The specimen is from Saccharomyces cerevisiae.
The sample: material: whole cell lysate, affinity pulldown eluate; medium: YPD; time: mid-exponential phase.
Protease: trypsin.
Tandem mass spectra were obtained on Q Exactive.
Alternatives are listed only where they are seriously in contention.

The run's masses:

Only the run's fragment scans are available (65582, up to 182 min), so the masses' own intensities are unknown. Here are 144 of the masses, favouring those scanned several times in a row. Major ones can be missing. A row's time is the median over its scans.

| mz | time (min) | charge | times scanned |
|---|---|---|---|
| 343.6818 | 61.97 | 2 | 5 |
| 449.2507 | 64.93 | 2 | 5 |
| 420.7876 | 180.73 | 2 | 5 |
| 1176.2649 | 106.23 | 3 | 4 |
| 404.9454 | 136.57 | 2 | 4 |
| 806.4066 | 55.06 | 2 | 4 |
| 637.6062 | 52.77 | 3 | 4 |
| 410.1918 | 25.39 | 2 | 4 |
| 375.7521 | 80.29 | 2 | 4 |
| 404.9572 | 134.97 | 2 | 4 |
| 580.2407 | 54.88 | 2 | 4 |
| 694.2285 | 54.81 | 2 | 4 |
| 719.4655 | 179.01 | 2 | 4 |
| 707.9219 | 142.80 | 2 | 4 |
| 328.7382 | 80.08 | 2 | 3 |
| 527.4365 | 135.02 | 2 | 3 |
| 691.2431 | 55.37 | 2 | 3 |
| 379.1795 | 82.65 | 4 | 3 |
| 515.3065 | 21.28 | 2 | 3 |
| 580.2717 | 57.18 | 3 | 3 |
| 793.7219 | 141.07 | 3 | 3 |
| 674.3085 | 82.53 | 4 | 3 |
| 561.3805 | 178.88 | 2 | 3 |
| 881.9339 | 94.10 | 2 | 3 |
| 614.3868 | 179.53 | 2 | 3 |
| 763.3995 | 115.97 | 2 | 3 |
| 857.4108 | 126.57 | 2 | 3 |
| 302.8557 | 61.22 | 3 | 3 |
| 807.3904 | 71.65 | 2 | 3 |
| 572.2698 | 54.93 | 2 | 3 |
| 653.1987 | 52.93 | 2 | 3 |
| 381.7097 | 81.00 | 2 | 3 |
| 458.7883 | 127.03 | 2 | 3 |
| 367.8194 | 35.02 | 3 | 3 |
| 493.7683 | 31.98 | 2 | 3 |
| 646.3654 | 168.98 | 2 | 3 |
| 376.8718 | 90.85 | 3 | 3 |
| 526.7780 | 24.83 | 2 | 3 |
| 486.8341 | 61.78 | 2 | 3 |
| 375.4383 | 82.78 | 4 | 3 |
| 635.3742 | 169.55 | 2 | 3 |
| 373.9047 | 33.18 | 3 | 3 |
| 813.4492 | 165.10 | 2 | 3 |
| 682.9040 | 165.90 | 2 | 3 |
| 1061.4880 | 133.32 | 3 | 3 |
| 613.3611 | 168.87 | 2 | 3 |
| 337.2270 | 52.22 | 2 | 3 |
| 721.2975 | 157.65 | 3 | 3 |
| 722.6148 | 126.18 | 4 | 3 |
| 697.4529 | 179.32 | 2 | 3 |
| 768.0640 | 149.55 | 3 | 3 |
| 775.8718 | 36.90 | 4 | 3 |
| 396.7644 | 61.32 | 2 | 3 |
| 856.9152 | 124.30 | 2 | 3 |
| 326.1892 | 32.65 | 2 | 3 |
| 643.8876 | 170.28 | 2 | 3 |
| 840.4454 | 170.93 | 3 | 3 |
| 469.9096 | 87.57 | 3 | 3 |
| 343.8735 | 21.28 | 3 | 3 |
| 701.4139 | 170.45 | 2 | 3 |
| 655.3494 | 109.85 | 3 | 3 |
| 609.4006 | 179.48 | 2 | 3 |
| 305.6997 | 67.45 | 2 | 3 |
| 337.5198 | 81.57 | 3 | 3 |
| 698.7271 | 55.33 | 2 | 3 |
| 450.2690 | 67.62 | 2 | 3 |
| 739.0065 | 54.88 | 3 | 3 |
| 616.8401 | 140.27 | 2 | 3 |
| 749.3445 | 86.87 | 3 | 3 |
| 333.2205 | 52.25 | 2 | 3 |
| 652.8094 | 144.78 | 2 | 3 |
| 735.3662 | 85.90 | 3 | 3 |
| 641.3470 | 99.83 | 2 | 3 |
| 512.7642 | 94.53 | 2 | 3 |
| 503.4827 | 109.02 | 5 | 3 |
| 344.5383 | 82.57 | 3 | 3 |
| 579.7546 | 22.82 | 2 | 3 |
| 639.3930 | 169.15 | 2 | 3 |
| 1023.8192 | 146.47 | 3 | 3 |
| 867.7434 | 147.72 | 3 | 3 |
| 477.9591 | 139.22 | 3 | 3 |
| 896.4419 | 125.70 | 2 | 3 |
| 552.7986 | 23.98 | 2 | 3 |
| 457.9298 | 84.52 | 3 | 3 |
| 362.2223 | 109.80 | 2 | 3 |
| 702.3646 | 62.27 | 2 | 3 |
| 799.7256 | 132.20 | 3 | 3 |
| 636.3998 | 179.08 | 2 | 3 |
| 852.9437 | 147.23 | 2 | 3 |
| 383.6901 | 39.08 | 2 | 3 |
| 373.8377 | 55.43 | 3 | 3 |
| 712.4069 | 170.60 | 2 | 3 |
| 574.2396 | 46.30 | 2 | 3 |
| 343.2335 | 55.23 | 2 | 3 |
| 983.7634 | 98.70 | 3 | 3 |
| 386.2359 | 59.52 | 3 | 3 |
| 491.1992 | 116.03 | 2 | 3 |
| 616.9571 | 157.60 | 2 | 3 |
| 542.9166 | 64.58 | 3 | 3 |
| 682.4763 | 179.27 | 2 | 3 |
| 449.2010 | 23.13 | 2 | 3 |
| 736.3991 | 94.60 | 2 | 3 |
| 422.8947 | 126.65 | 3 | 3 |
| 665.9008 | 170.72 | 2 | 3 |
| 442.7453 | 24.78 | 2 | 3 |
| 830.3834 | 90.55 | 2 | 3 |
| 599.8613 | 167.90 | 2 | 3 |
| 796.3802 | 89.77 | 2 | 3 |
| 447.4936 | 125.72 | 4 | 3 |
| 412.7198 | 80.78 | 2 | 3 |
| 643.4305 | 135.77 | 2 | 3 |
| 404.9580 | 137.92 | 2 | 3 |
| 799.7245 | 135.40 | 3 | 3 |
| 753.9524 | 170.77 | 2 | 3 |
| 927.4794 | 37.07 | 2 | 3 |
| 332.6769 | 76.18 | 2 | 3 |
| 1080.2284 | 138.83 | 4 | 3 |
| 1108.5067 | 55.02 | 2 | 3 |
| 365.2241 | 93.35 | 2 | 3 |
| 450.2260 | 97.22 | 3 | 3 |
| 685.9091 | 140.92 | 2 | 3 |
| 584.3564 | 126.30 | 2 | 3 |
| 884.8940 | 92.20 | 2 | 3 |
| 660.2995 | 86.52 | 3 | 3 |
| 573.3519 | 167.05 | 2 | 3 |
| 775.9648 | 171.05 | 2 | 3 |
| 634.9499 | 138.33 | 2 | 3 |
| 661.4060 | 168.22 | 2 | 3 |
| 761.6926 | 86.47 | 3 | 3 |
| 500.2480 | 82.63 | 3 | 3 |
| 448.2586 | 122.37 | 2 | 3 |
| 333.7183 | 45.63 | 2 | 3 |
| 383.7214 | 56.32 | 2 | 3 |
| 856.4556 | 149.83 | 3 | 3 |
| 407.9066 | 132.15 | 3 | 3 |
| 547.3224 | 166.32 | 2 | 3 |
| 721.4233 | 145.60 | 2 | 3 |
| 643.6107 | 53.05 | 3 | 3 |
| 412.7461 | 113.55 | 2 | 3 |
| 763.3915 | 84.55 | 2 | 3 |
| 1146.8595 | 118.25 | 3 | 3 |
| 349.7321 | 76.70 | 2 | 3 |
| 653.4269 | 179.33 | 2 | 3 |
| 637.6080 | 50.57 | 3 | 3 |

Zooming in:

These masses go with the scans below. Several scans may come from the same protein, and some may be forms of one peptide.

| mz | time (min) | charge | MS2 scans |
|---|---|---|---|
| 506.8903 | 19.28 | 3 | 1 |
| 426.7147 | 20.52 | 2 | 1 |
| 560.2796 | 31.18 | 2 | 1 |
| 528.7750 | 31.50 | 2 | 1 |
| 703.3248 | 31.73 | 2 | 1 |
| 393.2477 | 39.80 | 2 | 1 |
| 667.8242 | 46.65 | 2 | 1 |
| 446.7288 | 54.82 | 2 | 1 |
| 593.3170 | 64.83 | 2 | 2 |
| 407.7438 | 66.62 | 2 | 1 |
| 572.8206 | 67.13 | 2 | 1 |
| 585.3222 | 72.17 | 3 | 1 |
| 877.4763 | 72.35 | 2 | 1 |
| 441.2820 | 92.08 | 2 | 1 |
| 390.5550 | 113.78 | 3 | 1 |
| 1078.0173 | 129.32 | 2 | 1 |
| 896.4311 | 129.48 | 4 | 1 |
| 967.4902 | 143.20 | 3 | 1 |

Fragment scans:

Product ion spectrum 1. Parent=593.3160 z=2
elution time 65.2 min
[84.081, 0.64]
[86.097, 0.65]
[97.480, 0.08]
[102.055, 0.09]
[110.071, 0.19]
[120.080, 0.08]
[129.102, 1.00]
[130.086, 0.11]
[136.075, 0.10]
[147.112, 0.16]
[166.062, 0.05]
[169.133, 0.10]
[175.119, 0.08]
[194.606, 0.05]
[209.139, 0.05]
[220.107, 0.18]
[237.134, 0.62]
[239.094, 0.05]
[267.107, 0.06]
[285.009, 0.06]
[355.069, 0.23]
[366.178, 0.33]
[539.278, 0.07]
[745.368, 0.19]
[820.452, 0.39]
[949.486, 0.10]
Ions assigned: 129.10 (y1-H2O) | 86.10 (imm. L/I) | 84.08 (imm. K-NH3) | 237.13 (b2) | 820.45 (y8) | 366.18 (b3) | 110.07 (imm. H) | 147.11 (y1) | 130.09 (y1-NH3) | 949.49 (y9) | 102.06 (imm. E) | 120.08 (imm. F) | 539.28 (y5) | 267.11 (int. HE) | 209.14 (a2)
Candidate sequences:
  VHEPAISTFGK [fairly high, 90%]
Source protein: Membrane-anchored lipid-binding protein YSP2 (YSP2, Q06681)

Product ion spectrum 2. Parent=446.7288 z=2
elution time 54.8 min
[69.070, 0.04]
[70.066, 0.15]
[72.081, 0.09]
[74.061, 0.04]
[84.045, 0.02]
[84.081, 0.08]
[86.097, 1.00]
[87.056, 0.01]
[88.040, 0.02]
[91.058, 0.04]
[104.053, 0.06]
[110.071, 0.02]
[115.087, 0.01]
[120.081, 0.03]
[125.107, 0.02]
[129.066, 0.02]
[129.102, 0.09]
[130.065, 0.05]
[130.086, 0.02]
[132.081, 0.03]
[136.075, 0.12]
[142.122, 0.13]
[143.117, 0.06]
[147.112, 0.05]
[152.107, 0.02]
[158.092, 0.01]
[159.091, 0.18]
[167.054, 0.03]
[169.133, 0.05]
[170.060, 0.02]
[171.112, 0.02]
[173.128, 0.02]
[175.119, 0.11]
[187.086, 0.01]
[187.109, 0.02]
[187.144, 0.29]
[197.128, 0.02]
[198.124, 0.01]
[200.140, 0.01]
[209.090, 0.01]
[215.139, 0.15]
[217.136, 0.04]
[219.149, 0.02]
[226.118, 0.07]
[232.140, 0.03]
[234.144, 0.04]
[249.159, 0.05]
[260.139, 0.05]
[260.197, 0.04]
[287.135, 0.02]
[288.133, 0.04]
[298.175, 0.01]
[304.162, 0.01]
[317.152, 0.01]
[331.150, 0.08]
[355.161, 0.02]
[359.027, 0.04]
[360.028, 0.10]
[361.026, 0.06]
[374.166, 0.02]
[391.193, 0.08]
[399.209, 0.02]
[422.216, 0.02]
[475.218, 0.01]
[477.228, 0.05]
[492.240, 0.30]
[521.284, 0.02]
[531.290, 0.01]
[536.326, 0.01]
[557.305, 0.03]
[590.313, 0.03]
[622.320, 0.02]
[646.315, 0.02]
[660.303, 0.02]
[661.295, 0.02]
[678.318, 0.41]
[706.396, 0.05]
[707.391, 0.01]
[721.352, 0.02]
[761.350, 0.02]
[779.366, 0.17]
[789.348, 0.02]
Ions assigned: 86.10 (imm. L/I) | 678.32 (y5) | 492.24 (y4) | 187.14 (a2) | 159.09 (imm. W) | 779.37 (y6) | 215.14 (b2) | 175.12 (y1) | 331.15 (y5-NH3^2) | 391.19 (y3) | 260.14 (int. TW-CO) | 74.06 (imm. T) | 288.13 (int. TW) | 761.35 (y6-H2O) | 660.30 (y5-H2O) | 661.30 (y5-NH3) | 197.13 (b2-H2O) | 374.17 (y3-NH3) | 84.05 (imm. E-H2O) | 287.14 (y2-NH3) | 304.16 (y2) | 158.09 (y1-NH3) | 475.22 (y4-NH3)
Candidate sequences:
  ITWTSER [high, 99%]
Source protein: NADP-specific glutamate dehydrogenase 1 (GDH1, P07262)

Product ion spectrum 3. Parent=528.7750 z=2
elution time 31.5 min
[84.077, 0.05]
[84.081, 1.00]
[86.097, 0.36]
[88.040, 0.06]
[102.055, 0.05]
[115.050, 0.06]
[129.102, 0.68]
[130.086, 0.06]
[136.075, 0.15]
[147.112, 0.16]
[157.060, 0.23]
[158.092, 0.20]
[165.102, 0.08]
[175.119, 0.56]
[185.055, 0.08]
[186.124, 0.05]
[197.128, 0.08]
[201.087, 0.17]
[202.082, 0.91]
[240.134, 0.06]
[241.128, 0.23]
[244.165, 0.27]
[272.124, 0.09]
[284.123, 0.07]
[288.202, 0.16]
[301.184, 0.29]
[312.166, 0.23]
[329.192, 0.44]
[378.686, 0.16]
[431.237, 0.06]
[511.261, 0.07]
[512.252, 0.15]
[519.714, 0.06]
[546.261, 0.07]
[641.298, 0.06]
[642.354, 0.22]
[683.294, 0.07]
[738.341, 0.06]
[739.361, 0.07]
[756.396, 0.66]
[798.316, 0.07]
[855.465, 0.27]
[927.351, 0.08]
Ions assigned: 84.08 (imm. K-NH3) | 202.08 (b2) | 129.10 (y1-H2O) | 756.40 (y7) | 86.10 (imm. L/I) | 301.18 (y3) | 855.47 (y8) | 244.17 (y2) | 642.35 (y6) | 147.11 (y1) | 185.06 (b2-NH3) | 284.12 (b3-NH3) | 130.09 (y1-NH3)
Candidate sequences:
  SNVNNNLGPK [high, 99%]
Source protein: Membrane-anchored lipid-binding protein YSP2 (YSP2, Q06681)

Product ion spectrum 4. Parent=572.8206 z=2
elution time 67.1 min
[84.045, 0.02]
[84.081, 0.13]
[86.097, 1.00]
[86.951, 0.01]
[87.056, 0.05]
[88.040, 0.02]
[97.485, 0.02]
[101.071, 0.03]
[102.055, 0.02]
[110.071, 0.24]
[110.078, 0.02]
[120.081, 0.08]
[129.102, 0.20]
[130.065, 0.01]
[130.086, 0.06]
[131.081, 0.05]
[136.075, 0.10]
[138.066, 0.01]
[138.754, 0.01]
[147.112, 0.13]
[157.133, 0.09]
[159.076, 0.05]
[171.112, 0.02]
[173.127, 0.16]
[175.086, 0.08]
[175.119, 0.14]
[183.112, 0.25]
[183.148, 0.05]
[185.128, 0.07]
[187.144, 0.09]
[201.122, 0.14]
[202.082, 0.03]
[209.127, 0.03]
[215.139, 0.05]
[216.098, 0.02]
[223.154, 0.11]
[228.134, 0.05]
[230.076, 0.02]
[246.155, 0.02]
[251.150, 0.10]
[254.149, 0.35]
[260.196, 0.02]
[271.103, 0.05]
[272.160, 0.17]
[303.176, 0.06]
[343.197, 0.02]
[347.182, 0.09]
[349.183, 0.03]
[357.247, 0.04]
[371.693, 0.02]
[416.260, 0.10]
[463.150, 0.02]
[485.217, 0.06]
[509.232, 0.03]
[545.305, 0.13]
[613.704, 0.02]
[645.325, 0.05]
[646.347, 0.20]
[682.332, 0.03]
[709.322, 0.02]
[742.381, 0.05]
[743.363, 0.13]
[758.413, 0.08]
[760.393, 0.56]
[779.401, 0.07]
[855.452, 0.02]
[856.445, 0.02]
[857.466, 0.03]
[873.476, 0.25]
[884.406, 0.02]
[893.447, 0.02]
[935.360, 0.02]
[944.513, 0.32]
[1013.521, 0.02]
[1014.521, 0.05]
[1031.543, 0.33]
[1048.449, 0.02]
Ions assigned: 86.10 (imm. L/I) | 760.39 (y6) | 254.15 (b3-H2O) | 1031.54 (y9) | 944.51 (y8) | 873.48 (y7) | 183.11 (b2-H2O) | 646.35 (y5) | 272.16 (b3) | 173.13 (a2) | 175.12 (y1) | 201.12 (b2) | 743.36 (y6-NH3) | 545.31 (y4) | 416.26 (y3) | 157.13 (int. AL-CO) | 185.13 (int. AL) | 303.18 (y2) | 1014.52 (y9-NH3) | 87.06 (imm. N) | 742.38 (y6-H2O) | 228.13 (int. LN) | 159.08 (int. SA) | 131.08 (int. SA-CO) | 101.07 (imm. Q) | 856.45 (y7-NH3) | 102.06 (imm. E) | 216.10 (int. NT) | 84.05 (imm. E-H2O) | 371.69 (y6-H2O^2)
Candidate sequences:
  ISALNTEIQR [high, 99%]
Source protein: Membrane-anchored lipid-binding protein YSP2 (YSP2, Q06681)

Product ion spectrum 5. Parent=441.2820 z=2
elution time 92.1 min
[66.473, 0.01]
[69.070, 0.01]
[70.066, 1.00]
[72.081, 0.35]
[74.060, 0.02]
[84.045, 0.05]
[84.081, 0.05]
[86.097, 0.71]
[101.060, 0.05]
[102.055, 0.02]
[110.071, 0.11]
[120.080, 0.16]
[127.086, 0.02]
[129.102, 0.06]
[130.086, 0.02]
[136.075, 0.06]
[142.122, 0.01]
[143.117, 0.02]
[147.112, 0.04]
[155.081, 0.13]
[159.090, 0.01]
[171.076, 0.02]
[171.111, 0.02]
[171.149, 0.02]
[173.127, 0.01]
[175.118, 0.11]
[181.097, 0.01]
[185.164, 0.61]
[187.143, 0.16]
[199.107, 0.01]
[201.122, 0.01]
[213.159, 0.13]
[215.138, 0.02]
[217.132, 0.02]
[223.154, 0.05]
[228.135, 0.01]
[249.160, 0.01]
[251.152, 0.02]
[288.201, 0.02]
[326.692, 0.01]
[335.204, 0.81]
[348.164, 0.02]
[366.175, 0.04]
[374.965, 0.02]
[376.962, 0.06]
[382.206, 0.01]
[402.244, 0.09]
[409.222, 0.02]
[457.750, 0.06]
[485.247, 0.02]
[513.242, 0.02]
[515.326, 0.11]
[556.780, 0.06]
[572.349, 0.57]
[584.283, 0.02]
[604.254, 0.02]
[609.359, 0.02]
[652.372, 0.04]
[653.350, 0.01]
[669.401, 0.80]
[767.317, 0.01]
Ions assigned: 70.07 (imm. P) | 335.20 (y6^2) | 669.40 (y6) | 86.10 (imm. L/I) | 185.16 (a2) | 572.35 (y5) | 72.08 (imm. V) | 155.08 (int. PG) | 213.16 (b2) | 515.33 (y4) | 175.12 (y1) | 402.24 (y3) | 652.37 (y6-NH3) | 127.09 (int. PG-CO) | 171.11 (int. GI) | 143.12 (int. GI-CO) | 288.20 (y2) | 382.21 (int. PGIN) | 326.69 (y6-NH3^2) | 228.14 (int. IN)
Candidate sequences:
  VIPGINLR [high, 99%]
Source protein: Membrane-anchored lipid-binding protein YSP2 (YSP2, Q06681)

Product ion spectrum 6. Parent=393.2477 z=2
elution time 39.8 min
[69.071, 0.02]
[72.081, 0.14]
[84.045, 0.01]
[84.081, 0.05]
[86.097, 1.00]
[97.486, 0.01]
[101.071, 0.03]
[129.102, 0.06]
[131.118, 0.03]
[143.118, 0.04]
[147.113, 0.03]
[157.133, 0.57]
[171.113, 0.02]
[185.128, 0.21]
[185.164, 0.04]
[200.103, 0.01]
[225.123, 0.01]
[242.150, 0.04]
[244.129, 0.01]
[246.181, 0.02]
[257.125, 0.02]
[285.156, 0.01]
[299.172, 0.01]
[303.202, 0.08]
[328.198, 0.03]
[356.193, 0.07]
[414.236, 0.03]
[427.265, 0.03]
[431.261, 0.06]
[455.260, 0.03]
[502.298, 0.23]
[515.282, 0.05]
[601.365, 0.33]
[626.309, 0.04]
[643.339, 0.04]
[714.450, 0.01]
Ions assigned: 86.10 (imm. L/I) | 157.13 (a2) | 601.37 (y6) | 502.30 (y5) | 185.13 (b2) | 72.08 (imm. V) | 303.20 (y3) | 356.19 (int. VAQG) | 129.10 (y1-H2O) | 431.26 (y4) | 84.08 (imm. K-NH3) | 143.12 (int. VA-CO) | 101.07 (imm. Q) | 147.11 (y1) | 414.24 (y4-NH3) | 257.13 (int. AQG) | 171.11 (int. VA) | 246.18 (y2) | 200.10 (int. AQ) | 285.16 (int. QGV) | 84.05 (imm. Q-NH3) | 714.45 (y7) | 299.17 (int. VAQ)
Candidate sequences:
  ALVAQGVK [high, 99%]
Source protein: NADP-specific glutamate dehydrogenase 1 (GDH1, P07262)

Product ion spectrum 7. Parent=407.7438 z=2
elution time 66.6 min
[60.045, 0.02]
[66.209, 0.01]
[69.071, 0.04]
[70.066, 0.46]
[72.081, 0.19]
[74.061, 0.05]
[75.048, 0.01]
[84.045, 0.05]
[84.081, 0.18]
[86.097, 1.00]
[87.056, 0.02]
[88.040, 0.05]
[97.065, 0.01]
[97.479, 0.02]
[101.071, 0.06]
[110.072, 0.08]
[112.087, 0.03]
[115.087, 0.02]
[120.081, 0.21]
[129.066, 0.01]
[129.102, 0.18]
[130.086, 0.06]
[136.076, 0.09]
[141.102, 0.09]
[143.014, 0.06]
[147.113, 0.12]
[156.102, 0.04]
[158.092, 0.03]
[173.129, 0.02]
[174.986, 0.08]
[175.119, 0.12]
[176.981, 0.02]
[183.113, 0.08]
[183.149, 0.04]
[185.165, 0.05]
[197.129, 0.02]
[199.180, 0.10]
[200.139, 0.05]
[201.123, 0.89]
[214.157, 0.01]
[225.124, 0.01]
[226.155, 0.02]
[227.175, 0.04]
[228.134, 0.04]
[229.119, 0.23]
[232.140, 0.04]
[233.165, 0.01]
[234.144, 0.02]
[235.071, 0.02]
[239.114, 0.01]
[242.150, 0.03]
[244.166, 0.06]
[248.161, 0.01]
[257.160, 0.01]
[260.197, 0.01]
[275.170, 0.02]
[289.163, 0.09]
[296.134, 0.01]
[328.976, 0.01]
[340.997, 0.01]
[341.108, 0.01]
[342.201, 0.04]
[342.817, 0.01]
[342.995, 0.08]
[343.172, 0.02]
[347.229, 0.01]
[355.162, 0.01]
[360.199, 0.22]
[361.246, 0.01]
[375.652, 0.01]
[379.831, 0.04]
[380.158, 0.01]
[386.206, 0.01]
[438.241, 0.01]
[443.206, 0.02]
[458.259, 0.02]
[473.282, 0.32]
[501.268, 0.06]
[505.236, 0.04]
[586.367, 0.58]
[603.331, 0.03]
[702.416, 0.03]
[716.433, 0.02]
Ions assigned: 86.10 (imm. L/I) | 201.12 (a2) | 586.37 (y5) | 473.28 (y4) | 229.12 (b2) | 360.20 (y3) | 175.12 (y1) | 199.18 (int. IL-CO) | 101.07 (imm. Q) | 84.05 (imm. Q-NH3) | 88.04 (a1) | 342.20 (b3) | 227.18 (int. IL) | 232.14 (y2) | 242.15 (int. LQ) | 112.09 (imm. R-NH3) | 158.09 (y1-NH3) | 343.17 (y3-NH3) | 214.16 (int. LQ-CO)
Candidate sequences:
  DILLQGR [fairly high, 95%]
Source protein: Membrane-anchored lipid-binding protein YSP2 (YSP2, Q06681) (or a close relative)

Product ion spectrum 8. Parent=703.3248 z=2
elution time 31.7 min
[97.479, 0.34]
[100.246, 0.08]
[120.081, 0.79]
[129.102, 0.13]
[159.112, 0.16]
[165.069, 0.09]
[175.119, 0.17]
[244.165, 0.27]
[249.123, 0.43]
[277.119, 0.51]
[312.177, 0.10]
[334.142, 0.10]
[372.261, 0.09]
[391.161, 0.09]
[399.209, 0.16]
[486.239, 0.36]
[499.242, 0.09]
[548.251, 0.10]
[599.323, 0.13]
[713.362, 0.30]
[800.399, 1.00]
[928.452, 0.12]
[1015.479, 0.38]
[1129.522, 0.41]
Ions assigned: 800.40 (y7) | 120.08 (imm. F) | 277.12 (b2) | 249.12 (a2) | 1129.52 (y10) | 1015.48 (y9) | 486.24 (y4) | 713.36 (y6) | 175.12 (y1) | 399.21 (y3) | 599.32 (y5) | 928.45 (y8) | 312.18 (y2) | 391.16 (b3) | 499.24 (y9-H2O^2)
Candidate sequences:
  FENSQSNLSSHR [high, 99%]
Source protein: Membrane-anchored lipid-binding protein YSP2 (YSP2, Q06681)

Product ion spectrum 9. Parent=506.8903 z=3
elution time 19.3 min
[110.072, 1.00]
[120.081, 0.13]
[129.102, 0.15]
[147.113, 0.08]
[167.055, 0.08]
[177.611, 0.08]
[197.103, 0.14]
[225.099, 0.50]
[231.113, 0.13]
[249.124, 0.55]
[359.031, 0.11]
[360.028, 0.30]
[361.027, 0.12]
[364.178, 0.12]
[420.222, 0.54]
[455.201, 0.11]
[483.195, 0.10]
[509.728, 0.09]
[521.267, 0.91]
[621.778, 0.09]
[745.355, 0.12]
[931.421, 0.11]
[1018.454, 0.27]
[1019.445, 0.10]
Ions assigned: 110.07 (imm. H) | 521.27 (y5) | 249.12 (a2) | 420.22 (y4) | 225.10 (int. SH) | 1018.45 (y10) | 197.10 (int. SH-CO) | 120.08 (imm. F) | 745.36 (y7) | 364.18 (y7-H2O^2) | 931.42 (y9) | 483.20 (b4-H2O) | 509.73 (y10^2) | 621.78 (y12^2)
Candidate sequences:
  EFSHSGESHTGSTR [fairly high, 90%]
Source protein: Membrane-anchored lipid-binding protein YSP2 (YSP2, Q06681)

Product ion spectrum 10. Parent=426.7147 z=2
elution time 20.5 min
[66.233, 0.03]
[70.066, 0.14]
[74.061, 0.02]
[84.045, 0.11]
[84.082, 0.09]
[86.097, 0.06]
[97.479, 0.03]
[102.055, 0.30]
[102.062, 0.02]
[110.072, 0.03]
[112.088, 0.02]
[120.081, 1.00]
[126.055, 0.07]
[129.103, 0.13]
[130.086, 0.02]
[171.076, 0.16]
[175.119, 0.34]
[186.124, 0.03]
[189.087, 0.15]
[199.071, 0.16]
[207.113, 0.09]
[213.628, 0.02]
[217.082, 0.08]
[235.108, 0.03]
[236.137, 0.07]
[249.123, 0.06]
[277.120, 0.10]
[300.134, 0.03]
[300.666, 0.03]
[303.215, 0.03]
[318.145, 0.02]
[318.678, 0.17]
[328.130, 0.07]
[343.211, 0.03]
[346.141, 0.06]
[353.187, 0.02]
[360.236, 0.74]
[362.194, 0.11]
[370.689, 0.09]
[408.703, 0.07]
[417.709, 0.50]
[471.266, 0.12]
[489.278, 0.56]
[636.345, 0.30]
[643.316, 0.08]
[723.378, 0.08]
Ions assigned: 120.08 (imm. F) | 360.24 (y3) | 489.28 (y4) | 417.71 (precursor-H2O^2) | 175.12 (y1) | 636.35 (y5) | 102.06 (a1) | 318.68 (y5^2) | 199.07 (b2-H2O) | 189.09 (a2) | 471.27 (y4-H2O) | 362.19 (y6^2) | 84.05 (imm. E-H2O) | 277.12 (int. FE) | 84.08 (imm. K-NH3) | 207.11 (int. SF-CO) | 723.38 (y6) | 217.08 (b2) | 236.14 (y4-H2O^2) | 346.14 (b3-H2O) | 249.12 (int. FE-CO) | 303.22 (y2) | 186.12 (int. GK) | 343.21 (y3-NH3) | 235.11 (int. SF) | 112.09 (imm. R-NH3) | 353.19 (y6-H2O^2)
Candidate sequences:
  ESFEGKR [high, 99%]
Source protein: NADP-specific glutamate dehydrogenase 1 (GDH1, P07262) (or a close relative)

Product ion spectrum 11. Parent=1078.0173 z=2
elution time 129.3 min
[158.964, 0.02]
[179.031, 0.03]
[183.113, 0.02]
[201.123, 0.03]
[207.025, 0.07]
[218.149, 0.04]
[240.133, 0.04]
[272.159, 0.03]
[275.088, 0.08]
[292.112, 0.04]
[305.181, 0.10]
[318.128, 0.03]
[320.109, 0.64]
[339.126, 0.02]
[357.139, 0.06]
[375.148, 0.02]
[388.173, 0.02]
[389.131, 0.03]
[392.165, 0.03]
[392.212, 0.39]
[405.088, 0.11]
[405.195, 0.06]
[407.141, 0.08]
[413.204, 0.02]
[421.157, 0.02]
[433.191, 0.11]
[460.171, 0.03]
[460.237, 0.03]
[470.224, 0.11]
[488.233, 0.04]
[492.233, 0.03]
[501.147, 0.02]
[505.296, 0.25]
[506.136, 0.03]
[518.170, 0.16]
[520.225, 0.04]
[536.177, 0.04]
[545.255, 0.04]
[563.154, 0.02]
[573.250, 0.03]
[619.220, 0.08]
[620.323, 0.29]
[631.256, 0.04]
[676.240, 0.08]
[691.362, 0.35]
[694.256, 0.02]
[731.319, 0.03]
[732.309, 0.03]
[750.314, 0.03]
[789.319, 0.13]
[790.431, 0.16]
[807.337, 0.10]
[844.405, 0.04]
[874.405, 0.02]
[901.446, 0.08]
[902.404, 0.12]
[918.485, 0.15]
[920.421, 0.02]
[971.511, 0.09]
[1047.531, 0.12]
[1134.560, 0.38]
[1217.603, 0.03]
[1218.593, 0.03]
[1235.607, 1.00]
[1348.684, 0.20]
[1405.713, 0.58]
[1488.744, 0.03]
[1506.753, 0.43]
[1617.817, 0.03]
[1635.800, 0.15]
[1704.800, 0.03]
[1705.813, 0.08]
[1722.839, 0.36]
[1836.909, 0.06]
Ions assigned: 1235.61 (y12) | 320.11 (b3) | 1405.71 (y14) | 1506.75 (y15) | 392.21 (y4) | 1134.56 (y11) | 1722.84 (y17) | 691.36 (y7) | 620.32 (y6) | 505.30 (y5) | 1348.68 (y13) | 790.43 (y8) | 918.49 (y9) | 1635.80 (y16) | 789.32 (b8-H2O) | 1047.53 (y10) | 902.40 (b9-H2O) | 433.19 (b4) | 305.18 (y3) | 807.34 (b8) | 1705.81 (y17-NH3) | 207.03 (b2) | 405.20 (a4) | 631.26 (b6-H2O) | 292.11 (a3) | 520.23 (b5) | 218.15 (y2) | 201.12 (y2-NH3) | 732.31 (b7-H2O) | 1488.74 (y15-H2O) | 318.13 (int. SET) | 750.31 (b7) | 1218.59 (y12-NH3) | 1217.60 (y12-H2O) | 179.03 (a2) | 272.16 (int. TGI) | 492.23 (a5) | 920.42 (b9) | 375.15 (int. SETG)
Candidate sequences:
  GC[+45.9877]IISETGITSEQVADISSAK [high, 99%]
Source protein: NADP-specific glutamate dehydrogenase 1 (GDH1, P07262)

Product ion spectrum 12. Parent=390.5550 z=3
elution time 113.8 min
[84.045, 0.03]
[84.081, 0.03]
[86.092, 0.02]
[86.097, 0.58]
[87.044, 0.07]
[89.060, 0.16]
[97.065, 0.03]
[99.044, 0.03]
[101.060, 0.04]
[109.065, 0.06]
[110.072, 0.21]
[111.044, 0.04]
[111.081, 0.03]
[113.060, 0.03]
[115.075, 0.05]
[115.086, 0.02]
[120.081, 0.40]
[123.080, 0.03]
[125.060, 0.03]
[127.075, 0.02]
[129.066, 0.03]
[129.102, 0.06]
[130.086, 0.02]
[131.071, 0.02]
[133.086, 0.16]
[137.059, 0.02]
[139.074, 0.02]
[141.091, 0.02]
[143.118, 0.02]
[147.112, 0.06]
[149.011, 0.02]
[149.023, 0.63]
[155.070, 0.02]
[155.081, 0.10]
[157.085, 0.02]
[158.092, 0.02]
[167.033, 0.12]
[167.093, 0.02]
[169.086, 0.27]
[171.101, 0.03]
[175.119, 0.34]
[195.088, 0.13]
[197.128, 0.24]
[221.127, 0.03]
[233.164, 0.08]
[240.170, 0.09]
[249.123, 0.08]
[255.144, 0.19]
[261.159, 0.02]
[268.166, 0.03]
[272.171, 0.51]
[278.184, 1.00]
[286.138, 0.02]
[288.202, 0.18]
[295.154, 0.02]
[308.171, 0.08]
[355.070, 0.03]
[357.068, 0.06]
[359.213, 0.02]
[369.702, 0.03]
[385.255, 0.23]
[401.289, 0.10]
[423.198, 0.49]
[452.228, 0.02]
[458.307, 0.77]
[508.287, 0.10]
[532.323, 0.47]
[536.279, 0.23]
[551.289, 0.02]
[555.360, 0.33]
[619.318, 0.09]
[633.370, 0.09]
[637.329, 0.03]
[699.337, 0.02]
Ions assigned: 86.10 (imm. L/I) | 272.17 (y2) | 423.20 (b4) | 532.32 (y4) | 120.08 (imm. F) | 175.12 (y1) | 536.28 (b5) | 385.26 (y3) | 110.07 (imm. H) | 255.14 (y2-NH3) | 195.09 (b2) | 508.29 (a5) | 633.37 (y5) | 619.32 (b6-H2O) | 233.16 (int. FI-CO) | 308.17 (b3) | 249.12 (int. TF) | 221.13 (int. TF-CO) | 637.33 (b6) | 286.14 (int. GID) | 158.09 (y1-NH3) | 261.16 (int. FI) | 167.09 (a2)
Candidate sequences:
  HGIDLTFIPR as its M+1 isotope [high, 99%]
Source protein: Membrane-anchored lipid-binding protein YSP2 (YSP2, Q06681)

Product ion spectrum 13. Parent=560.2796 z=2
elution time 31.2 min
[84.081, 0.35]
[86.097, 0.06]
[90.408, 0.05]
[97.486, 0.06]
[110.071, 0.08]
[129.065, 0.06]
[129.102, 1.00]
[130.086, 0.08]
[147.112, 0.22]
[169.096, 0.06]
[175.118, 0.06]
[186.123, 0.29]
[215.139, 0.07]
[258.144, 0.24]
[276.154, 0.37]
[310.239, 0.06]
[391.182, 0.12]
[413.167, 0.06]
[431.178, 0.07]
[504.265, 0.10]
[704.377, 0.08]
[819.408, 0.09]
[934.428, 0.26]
Ions assigned: 129.10 (y1-H2O) | 276.15 (y2) | 84.08 (imm. K-NH3) | 186.12 (b2) | 934.43 (y8) | 258.14 (y2-H2O) | 147.11 (y1) | 391.18 (y3) | 504.27 (y4) | 819.41 (y7) | 130.09 (y1-NH3) | 704.38 (y6) | 431.18 (int. DDTV) | 86.10 (imm. L/I) | 169.10 (b2-NH3)
Candidate sequences:
  GKDDTVIDEK [high, 99%]
Source protein: Membrane-anchored lipid-binding protein YSP2 (YSP2, Q06681)

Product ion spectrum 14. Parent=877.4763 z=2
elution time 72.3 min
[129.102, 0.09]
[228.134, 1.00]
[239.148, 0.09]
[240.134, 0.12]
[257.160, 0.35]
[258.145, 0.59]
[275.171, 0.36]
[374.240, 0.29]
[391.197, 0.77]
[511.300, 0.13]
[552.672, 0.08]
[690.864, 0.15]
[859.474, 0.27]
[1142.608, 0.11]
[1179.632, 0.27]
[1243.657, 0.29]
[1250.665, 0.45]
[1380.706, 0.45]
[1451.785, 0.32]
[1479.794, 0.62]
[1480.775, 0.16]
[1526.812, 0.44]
Ions assigned: 228.13 (b2) | 391.20 (b3) | 1479.79 (b13) | 258.15 (y2-NH3) | 1250.67 (y11) | 1380.71 (b12) | 1526.81 (y13) | 275.17 (y2) | 257.16 (y2-H2O) | 1451.79 (a13) | 374.24 (y3) | 1243.66 (b11) | 1179.63 (y10) | 859.47 (b8) | 690.86 (b12^2) | 511.30 (y4) | 1142.61 (b10) | 129.10 (y1-H2O)
Candidate sequences:
  VQYIAGARPWTHVQK [high, 99%]
Source protein: NADP-specific glutamate dehydrogenase 1 (GDH1, P07262)

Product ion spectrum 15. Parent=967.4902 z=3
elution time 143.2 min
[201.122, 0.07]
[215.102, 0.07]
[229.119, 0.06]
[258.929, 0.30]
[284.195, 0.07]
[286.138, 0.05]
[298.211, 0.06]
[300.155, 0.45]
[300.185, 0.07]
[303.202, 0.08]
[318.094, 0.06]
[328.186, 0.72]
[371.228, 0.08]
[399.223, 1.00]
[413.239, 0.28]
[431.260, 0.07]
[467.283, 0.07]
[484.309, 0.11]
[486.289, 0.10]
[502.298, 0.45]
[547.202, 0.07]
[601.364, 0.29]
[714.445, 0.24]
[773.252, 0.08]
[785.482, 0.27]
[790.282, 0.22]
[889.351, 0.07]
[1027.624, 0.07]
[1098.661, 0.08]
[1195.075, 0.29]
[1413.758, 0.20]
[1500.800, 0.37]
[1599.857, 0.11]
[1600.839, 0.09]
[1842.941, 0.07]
Against scan 6, the neutral mass is about 2114.97 Da heavier. Shared peaks include that scan's y3, y4, y5, y6 and y7.
Ions assigned: 399.22 (b4) | 328.19 (b3) | 502.30 (y5) | 300.16 (int. DIA) | 1500.80 (y14) | 1195.08 (y22^2) | 601.36 (y6) | 413.24 (int. DIAL) | 785.48 (y8) | 714.45 (y7) | 1413.76 (y13) | 1599.86 (y15) | 303.20 (y3) | 1098.66 (y10) | 371.23 (a4) | 431.26 (y4) | 547.20 (int. PC[+45.9877]ATQ) | 1842.94 (y17) | 215.10 (b2) | 284.20 (int. ALV) | 1027.62 (y9) | 201.12 (int. DI-CO) | 298.21 (int. IAL) | 229.12 (int. DI) | 318.09 (int. PC[+45.9877]A)
Candidate sequences:
  VDIALPC[+45.9877]ATQNEVSGEEAK[+114.0429]ALVAQGVK [fairly high, 90%]
Source protein: NADP-specific glutamate dehydrogenase 1 (GDH1, P07262)

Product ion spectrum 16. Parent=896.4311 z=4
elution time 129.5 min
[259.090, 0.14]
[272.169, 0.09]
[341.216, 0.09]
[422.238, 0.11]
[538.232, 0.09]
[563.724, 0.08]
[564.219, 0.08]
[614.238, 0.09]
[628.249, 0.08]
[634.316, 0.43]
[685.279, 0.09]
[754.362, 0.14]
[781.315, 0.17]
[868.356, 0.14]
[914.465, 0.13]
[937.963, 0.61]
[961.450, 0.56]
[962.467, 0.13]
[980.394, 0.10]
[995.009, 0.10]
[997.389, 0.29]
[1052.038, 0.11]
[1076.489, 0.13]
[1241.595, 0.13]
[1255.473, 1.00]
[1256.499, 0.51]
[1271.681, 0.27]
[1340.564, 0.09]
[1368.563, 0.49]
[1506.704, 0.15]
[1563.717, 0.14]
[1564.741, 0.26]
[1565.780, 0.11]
Ions assigned: 1255.47 (b11) | 937.96 (y17^2) | 961.45 (y8) | 1368.56 (b12) | 634.32 (y5) | 997.39 (b9) | 781.32 (b7) | 1506.70 (y13) | 868.36 (b8) | 259.09 (int. EE) | 1563.72 (y14) | 1076.49 (y9) | 422.24 (y3) | 1340.56 (a12) | 341.22 (int. IIN) | 538.23 (b5) | 563.72 (b10^2) | 628.25 (b11^2)
Candidate sequences:
  HQASNNESEEEIINLPTIGPPVHDPTEPDFQK [fairly high, 90%]
Source protein: Membrane-anchored lipid-binding protein YSP2 (YSP2, Q06681)

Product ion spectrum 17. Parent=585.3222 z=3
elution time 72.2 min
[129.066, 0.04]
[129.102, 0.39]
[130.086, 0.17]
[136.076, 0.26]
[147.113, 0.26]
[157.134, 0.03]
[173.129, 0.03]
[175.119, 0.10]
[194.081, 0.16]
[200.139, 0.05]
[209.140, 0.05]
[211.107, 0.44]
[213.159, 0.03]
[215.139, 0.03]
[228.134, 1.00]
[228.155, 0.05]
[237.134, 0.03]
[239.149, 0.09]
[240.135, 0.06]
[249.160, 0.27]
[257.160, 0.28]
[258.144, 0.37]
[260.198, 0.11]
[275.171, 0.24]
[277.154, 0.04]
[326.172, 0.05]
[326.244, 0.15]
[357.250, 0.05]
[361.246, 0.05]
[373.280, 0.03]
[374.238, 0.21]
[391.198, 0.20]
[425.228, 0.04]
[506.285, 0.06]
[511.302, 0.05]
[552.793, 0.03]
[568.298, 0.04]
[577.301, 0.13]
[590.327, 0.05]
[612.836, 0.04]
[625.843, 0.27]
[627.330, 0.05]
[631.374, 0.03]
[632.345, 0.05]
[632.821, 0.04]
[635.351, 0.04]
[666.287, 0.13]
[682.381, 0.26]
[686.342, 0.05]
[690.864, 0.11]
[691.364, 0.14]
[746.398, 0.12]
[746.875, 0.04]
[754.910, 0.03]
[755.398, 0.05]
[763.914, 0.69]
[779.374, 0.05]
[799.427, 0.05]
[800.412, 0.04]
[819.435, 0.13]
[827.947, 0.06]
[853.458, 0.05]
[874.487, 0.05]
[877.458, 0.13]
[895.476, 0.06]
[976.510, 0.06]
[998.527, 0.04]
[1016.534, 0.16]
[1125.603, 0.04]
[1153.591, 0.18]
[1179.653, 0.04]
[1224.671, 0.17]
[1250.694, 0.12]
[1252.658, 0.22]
The same neutral mass as scan 14, in a different charge state and at about the same time. The peaks in common include that scan's b2, b3, b12^2, y2, y3, y4 and y10.
Ions assigned: 228.13 (b2) | 763.91 (y13^2) | 211.11 (b2-NH3) | 129.10 (y1-H2O) | 258.14 (y2-NH3) | 257.16 (y2-H2O) | 249.16 (int. YI-CO) | 625.84 (y11^2) | 136.08 (imm. Y) | 147.11 (y1) | 682.38 (y12^2) | 275.17 (y2) | 374.24 (y3) | 391.20 (b3) | 130.09 (y1-NH3) | 691.36 (b12^2 isotope) | 819.44 (y14-NH3^2) | 877.46 (y7-H2O) | 1250.69 (y11) | 690.86 (b12^2) | 827.95 (y14^2) | 895.48 (y7) | 200.14 (a2) | 755.40 (y13-NH3^2) | 209.14 (int. HV-CO) | 686.34 (b7-NH3) | 590.33 (y10^2) | 632.35 (b6) | 511.30 (y4) | 277.15 (int. YI) | 1179.65 (y10) | 129.07 (int. AG) | 1125.60 (b10-NH3) | 754.91 (y13-H2O^2) | 237.13 (int. HV)
Candidate sequences:
  VQYIAGARPWTHVQK [high, 99%]
Source protein: NADP-specific glutamate dehydrogenase 1 (GDH1, P07262)

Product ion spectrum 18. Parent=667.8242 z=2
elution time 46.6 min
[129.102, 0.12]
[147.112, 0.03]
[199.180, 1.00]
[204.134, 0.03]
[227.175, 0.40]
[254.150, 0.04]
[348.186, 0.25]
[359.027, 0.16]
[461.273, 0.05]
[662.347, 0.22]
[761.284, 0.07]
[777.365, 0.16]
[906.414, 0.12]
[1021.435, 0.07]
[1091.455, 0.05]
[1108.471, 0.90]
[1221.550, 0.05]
Ions assigned: 199.18 (a2) | 1108.47 (y10) | 227.18 (b2) | 348.19 (y3) | 662.35 (y6) | 777.37 (y7) | 906.41 (y8) | 129.10 (y1-H2O) | 1021.44 (y9) | 1091.46 (y10-NH3) | 1221.55 (y11) | 461.27 (y4) | 147.11 (y1)
Candidate sequences:
  ILSDEDSNINSK [high, 99%]
Source protein: Membrane-anchored lipid-binding protein YSP2 (YSP2, Q06681)

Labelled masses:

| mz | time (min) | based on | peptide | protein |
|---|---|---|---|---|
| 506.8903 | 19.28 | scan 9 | EFSHSGESHTGSTR | YSP2 |
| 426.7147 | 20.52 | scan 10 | ESFEGKR | GDH1 (or a close relative) |
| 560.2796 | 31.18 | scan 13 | GKDDTVIDEK | YSP2 |
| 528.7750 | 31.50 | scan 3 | SNVNNNLGPK | YSP2 |
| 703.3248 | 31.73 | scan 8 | FENSQSNLSSHR | YSP2 |
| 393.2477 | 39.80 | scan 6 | ALVAQGVK | GDH1 |
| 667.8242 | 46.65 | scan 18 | ILSDEDSNINSK | YSP2 |
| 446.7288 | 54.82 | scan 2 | ITWTSER | GDH1 |
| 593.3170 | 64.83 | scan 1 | VHEPAISTFGK | YSP2 |
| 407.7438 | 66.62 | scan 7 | DILLQGR | YSP2 (or a close relative) |
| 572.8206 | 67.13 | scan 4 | ISALNTEIQR | YSP2 |
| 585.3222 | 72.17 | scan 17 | VQYIAGARPWTHVQK | GDH1 |
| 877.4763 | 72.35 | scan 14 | VQYIAGARPWTHVQK | GDH1 |
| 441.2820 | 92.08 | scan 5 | VIPGINLR | YSP2 |
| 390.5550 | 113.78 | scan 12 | HGIDLTFIPR as its M+1 isotope | YSP2 |
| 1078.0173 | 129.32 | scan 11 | GC[+45.9877]IISETGITSEQVADISSAK | GDH1 |
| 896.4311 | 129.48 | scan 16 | HQASNNESEEEIINLPTIGPPVHDPTEPDFQK | YSP2 |
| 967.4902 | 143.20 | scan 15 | VDIALPC[+45.9877]ATQNEVSGEEAK[+114.0429]ALVAQGVK | GDH1 |

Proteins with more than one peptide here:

- Scans 1, 3, 4, 5, 7, 8, 9, 12, 13, 16 and 18: 11 peptides of Membrane-anchored lipid-binding protein YSP2 (YSP2, Q06681). These scans cover residues 132-141, 252-275, 423-433, 476-485, 502-513, 580-587, 675-681 and 1013-1066 of its 1438 residues. 1 of the peptides could also come from a close relative.
- Scans 2, 6, 10, 11, 14, 15 and 17: 6 peptides of NADP-specific glutamate dehydrogenase 1 (GDH1, P07262). These scans cover residues 213-219, 251-271, 292-333 and 392-398 of its 454 residues. 1 of the peptides could also come from a close relative.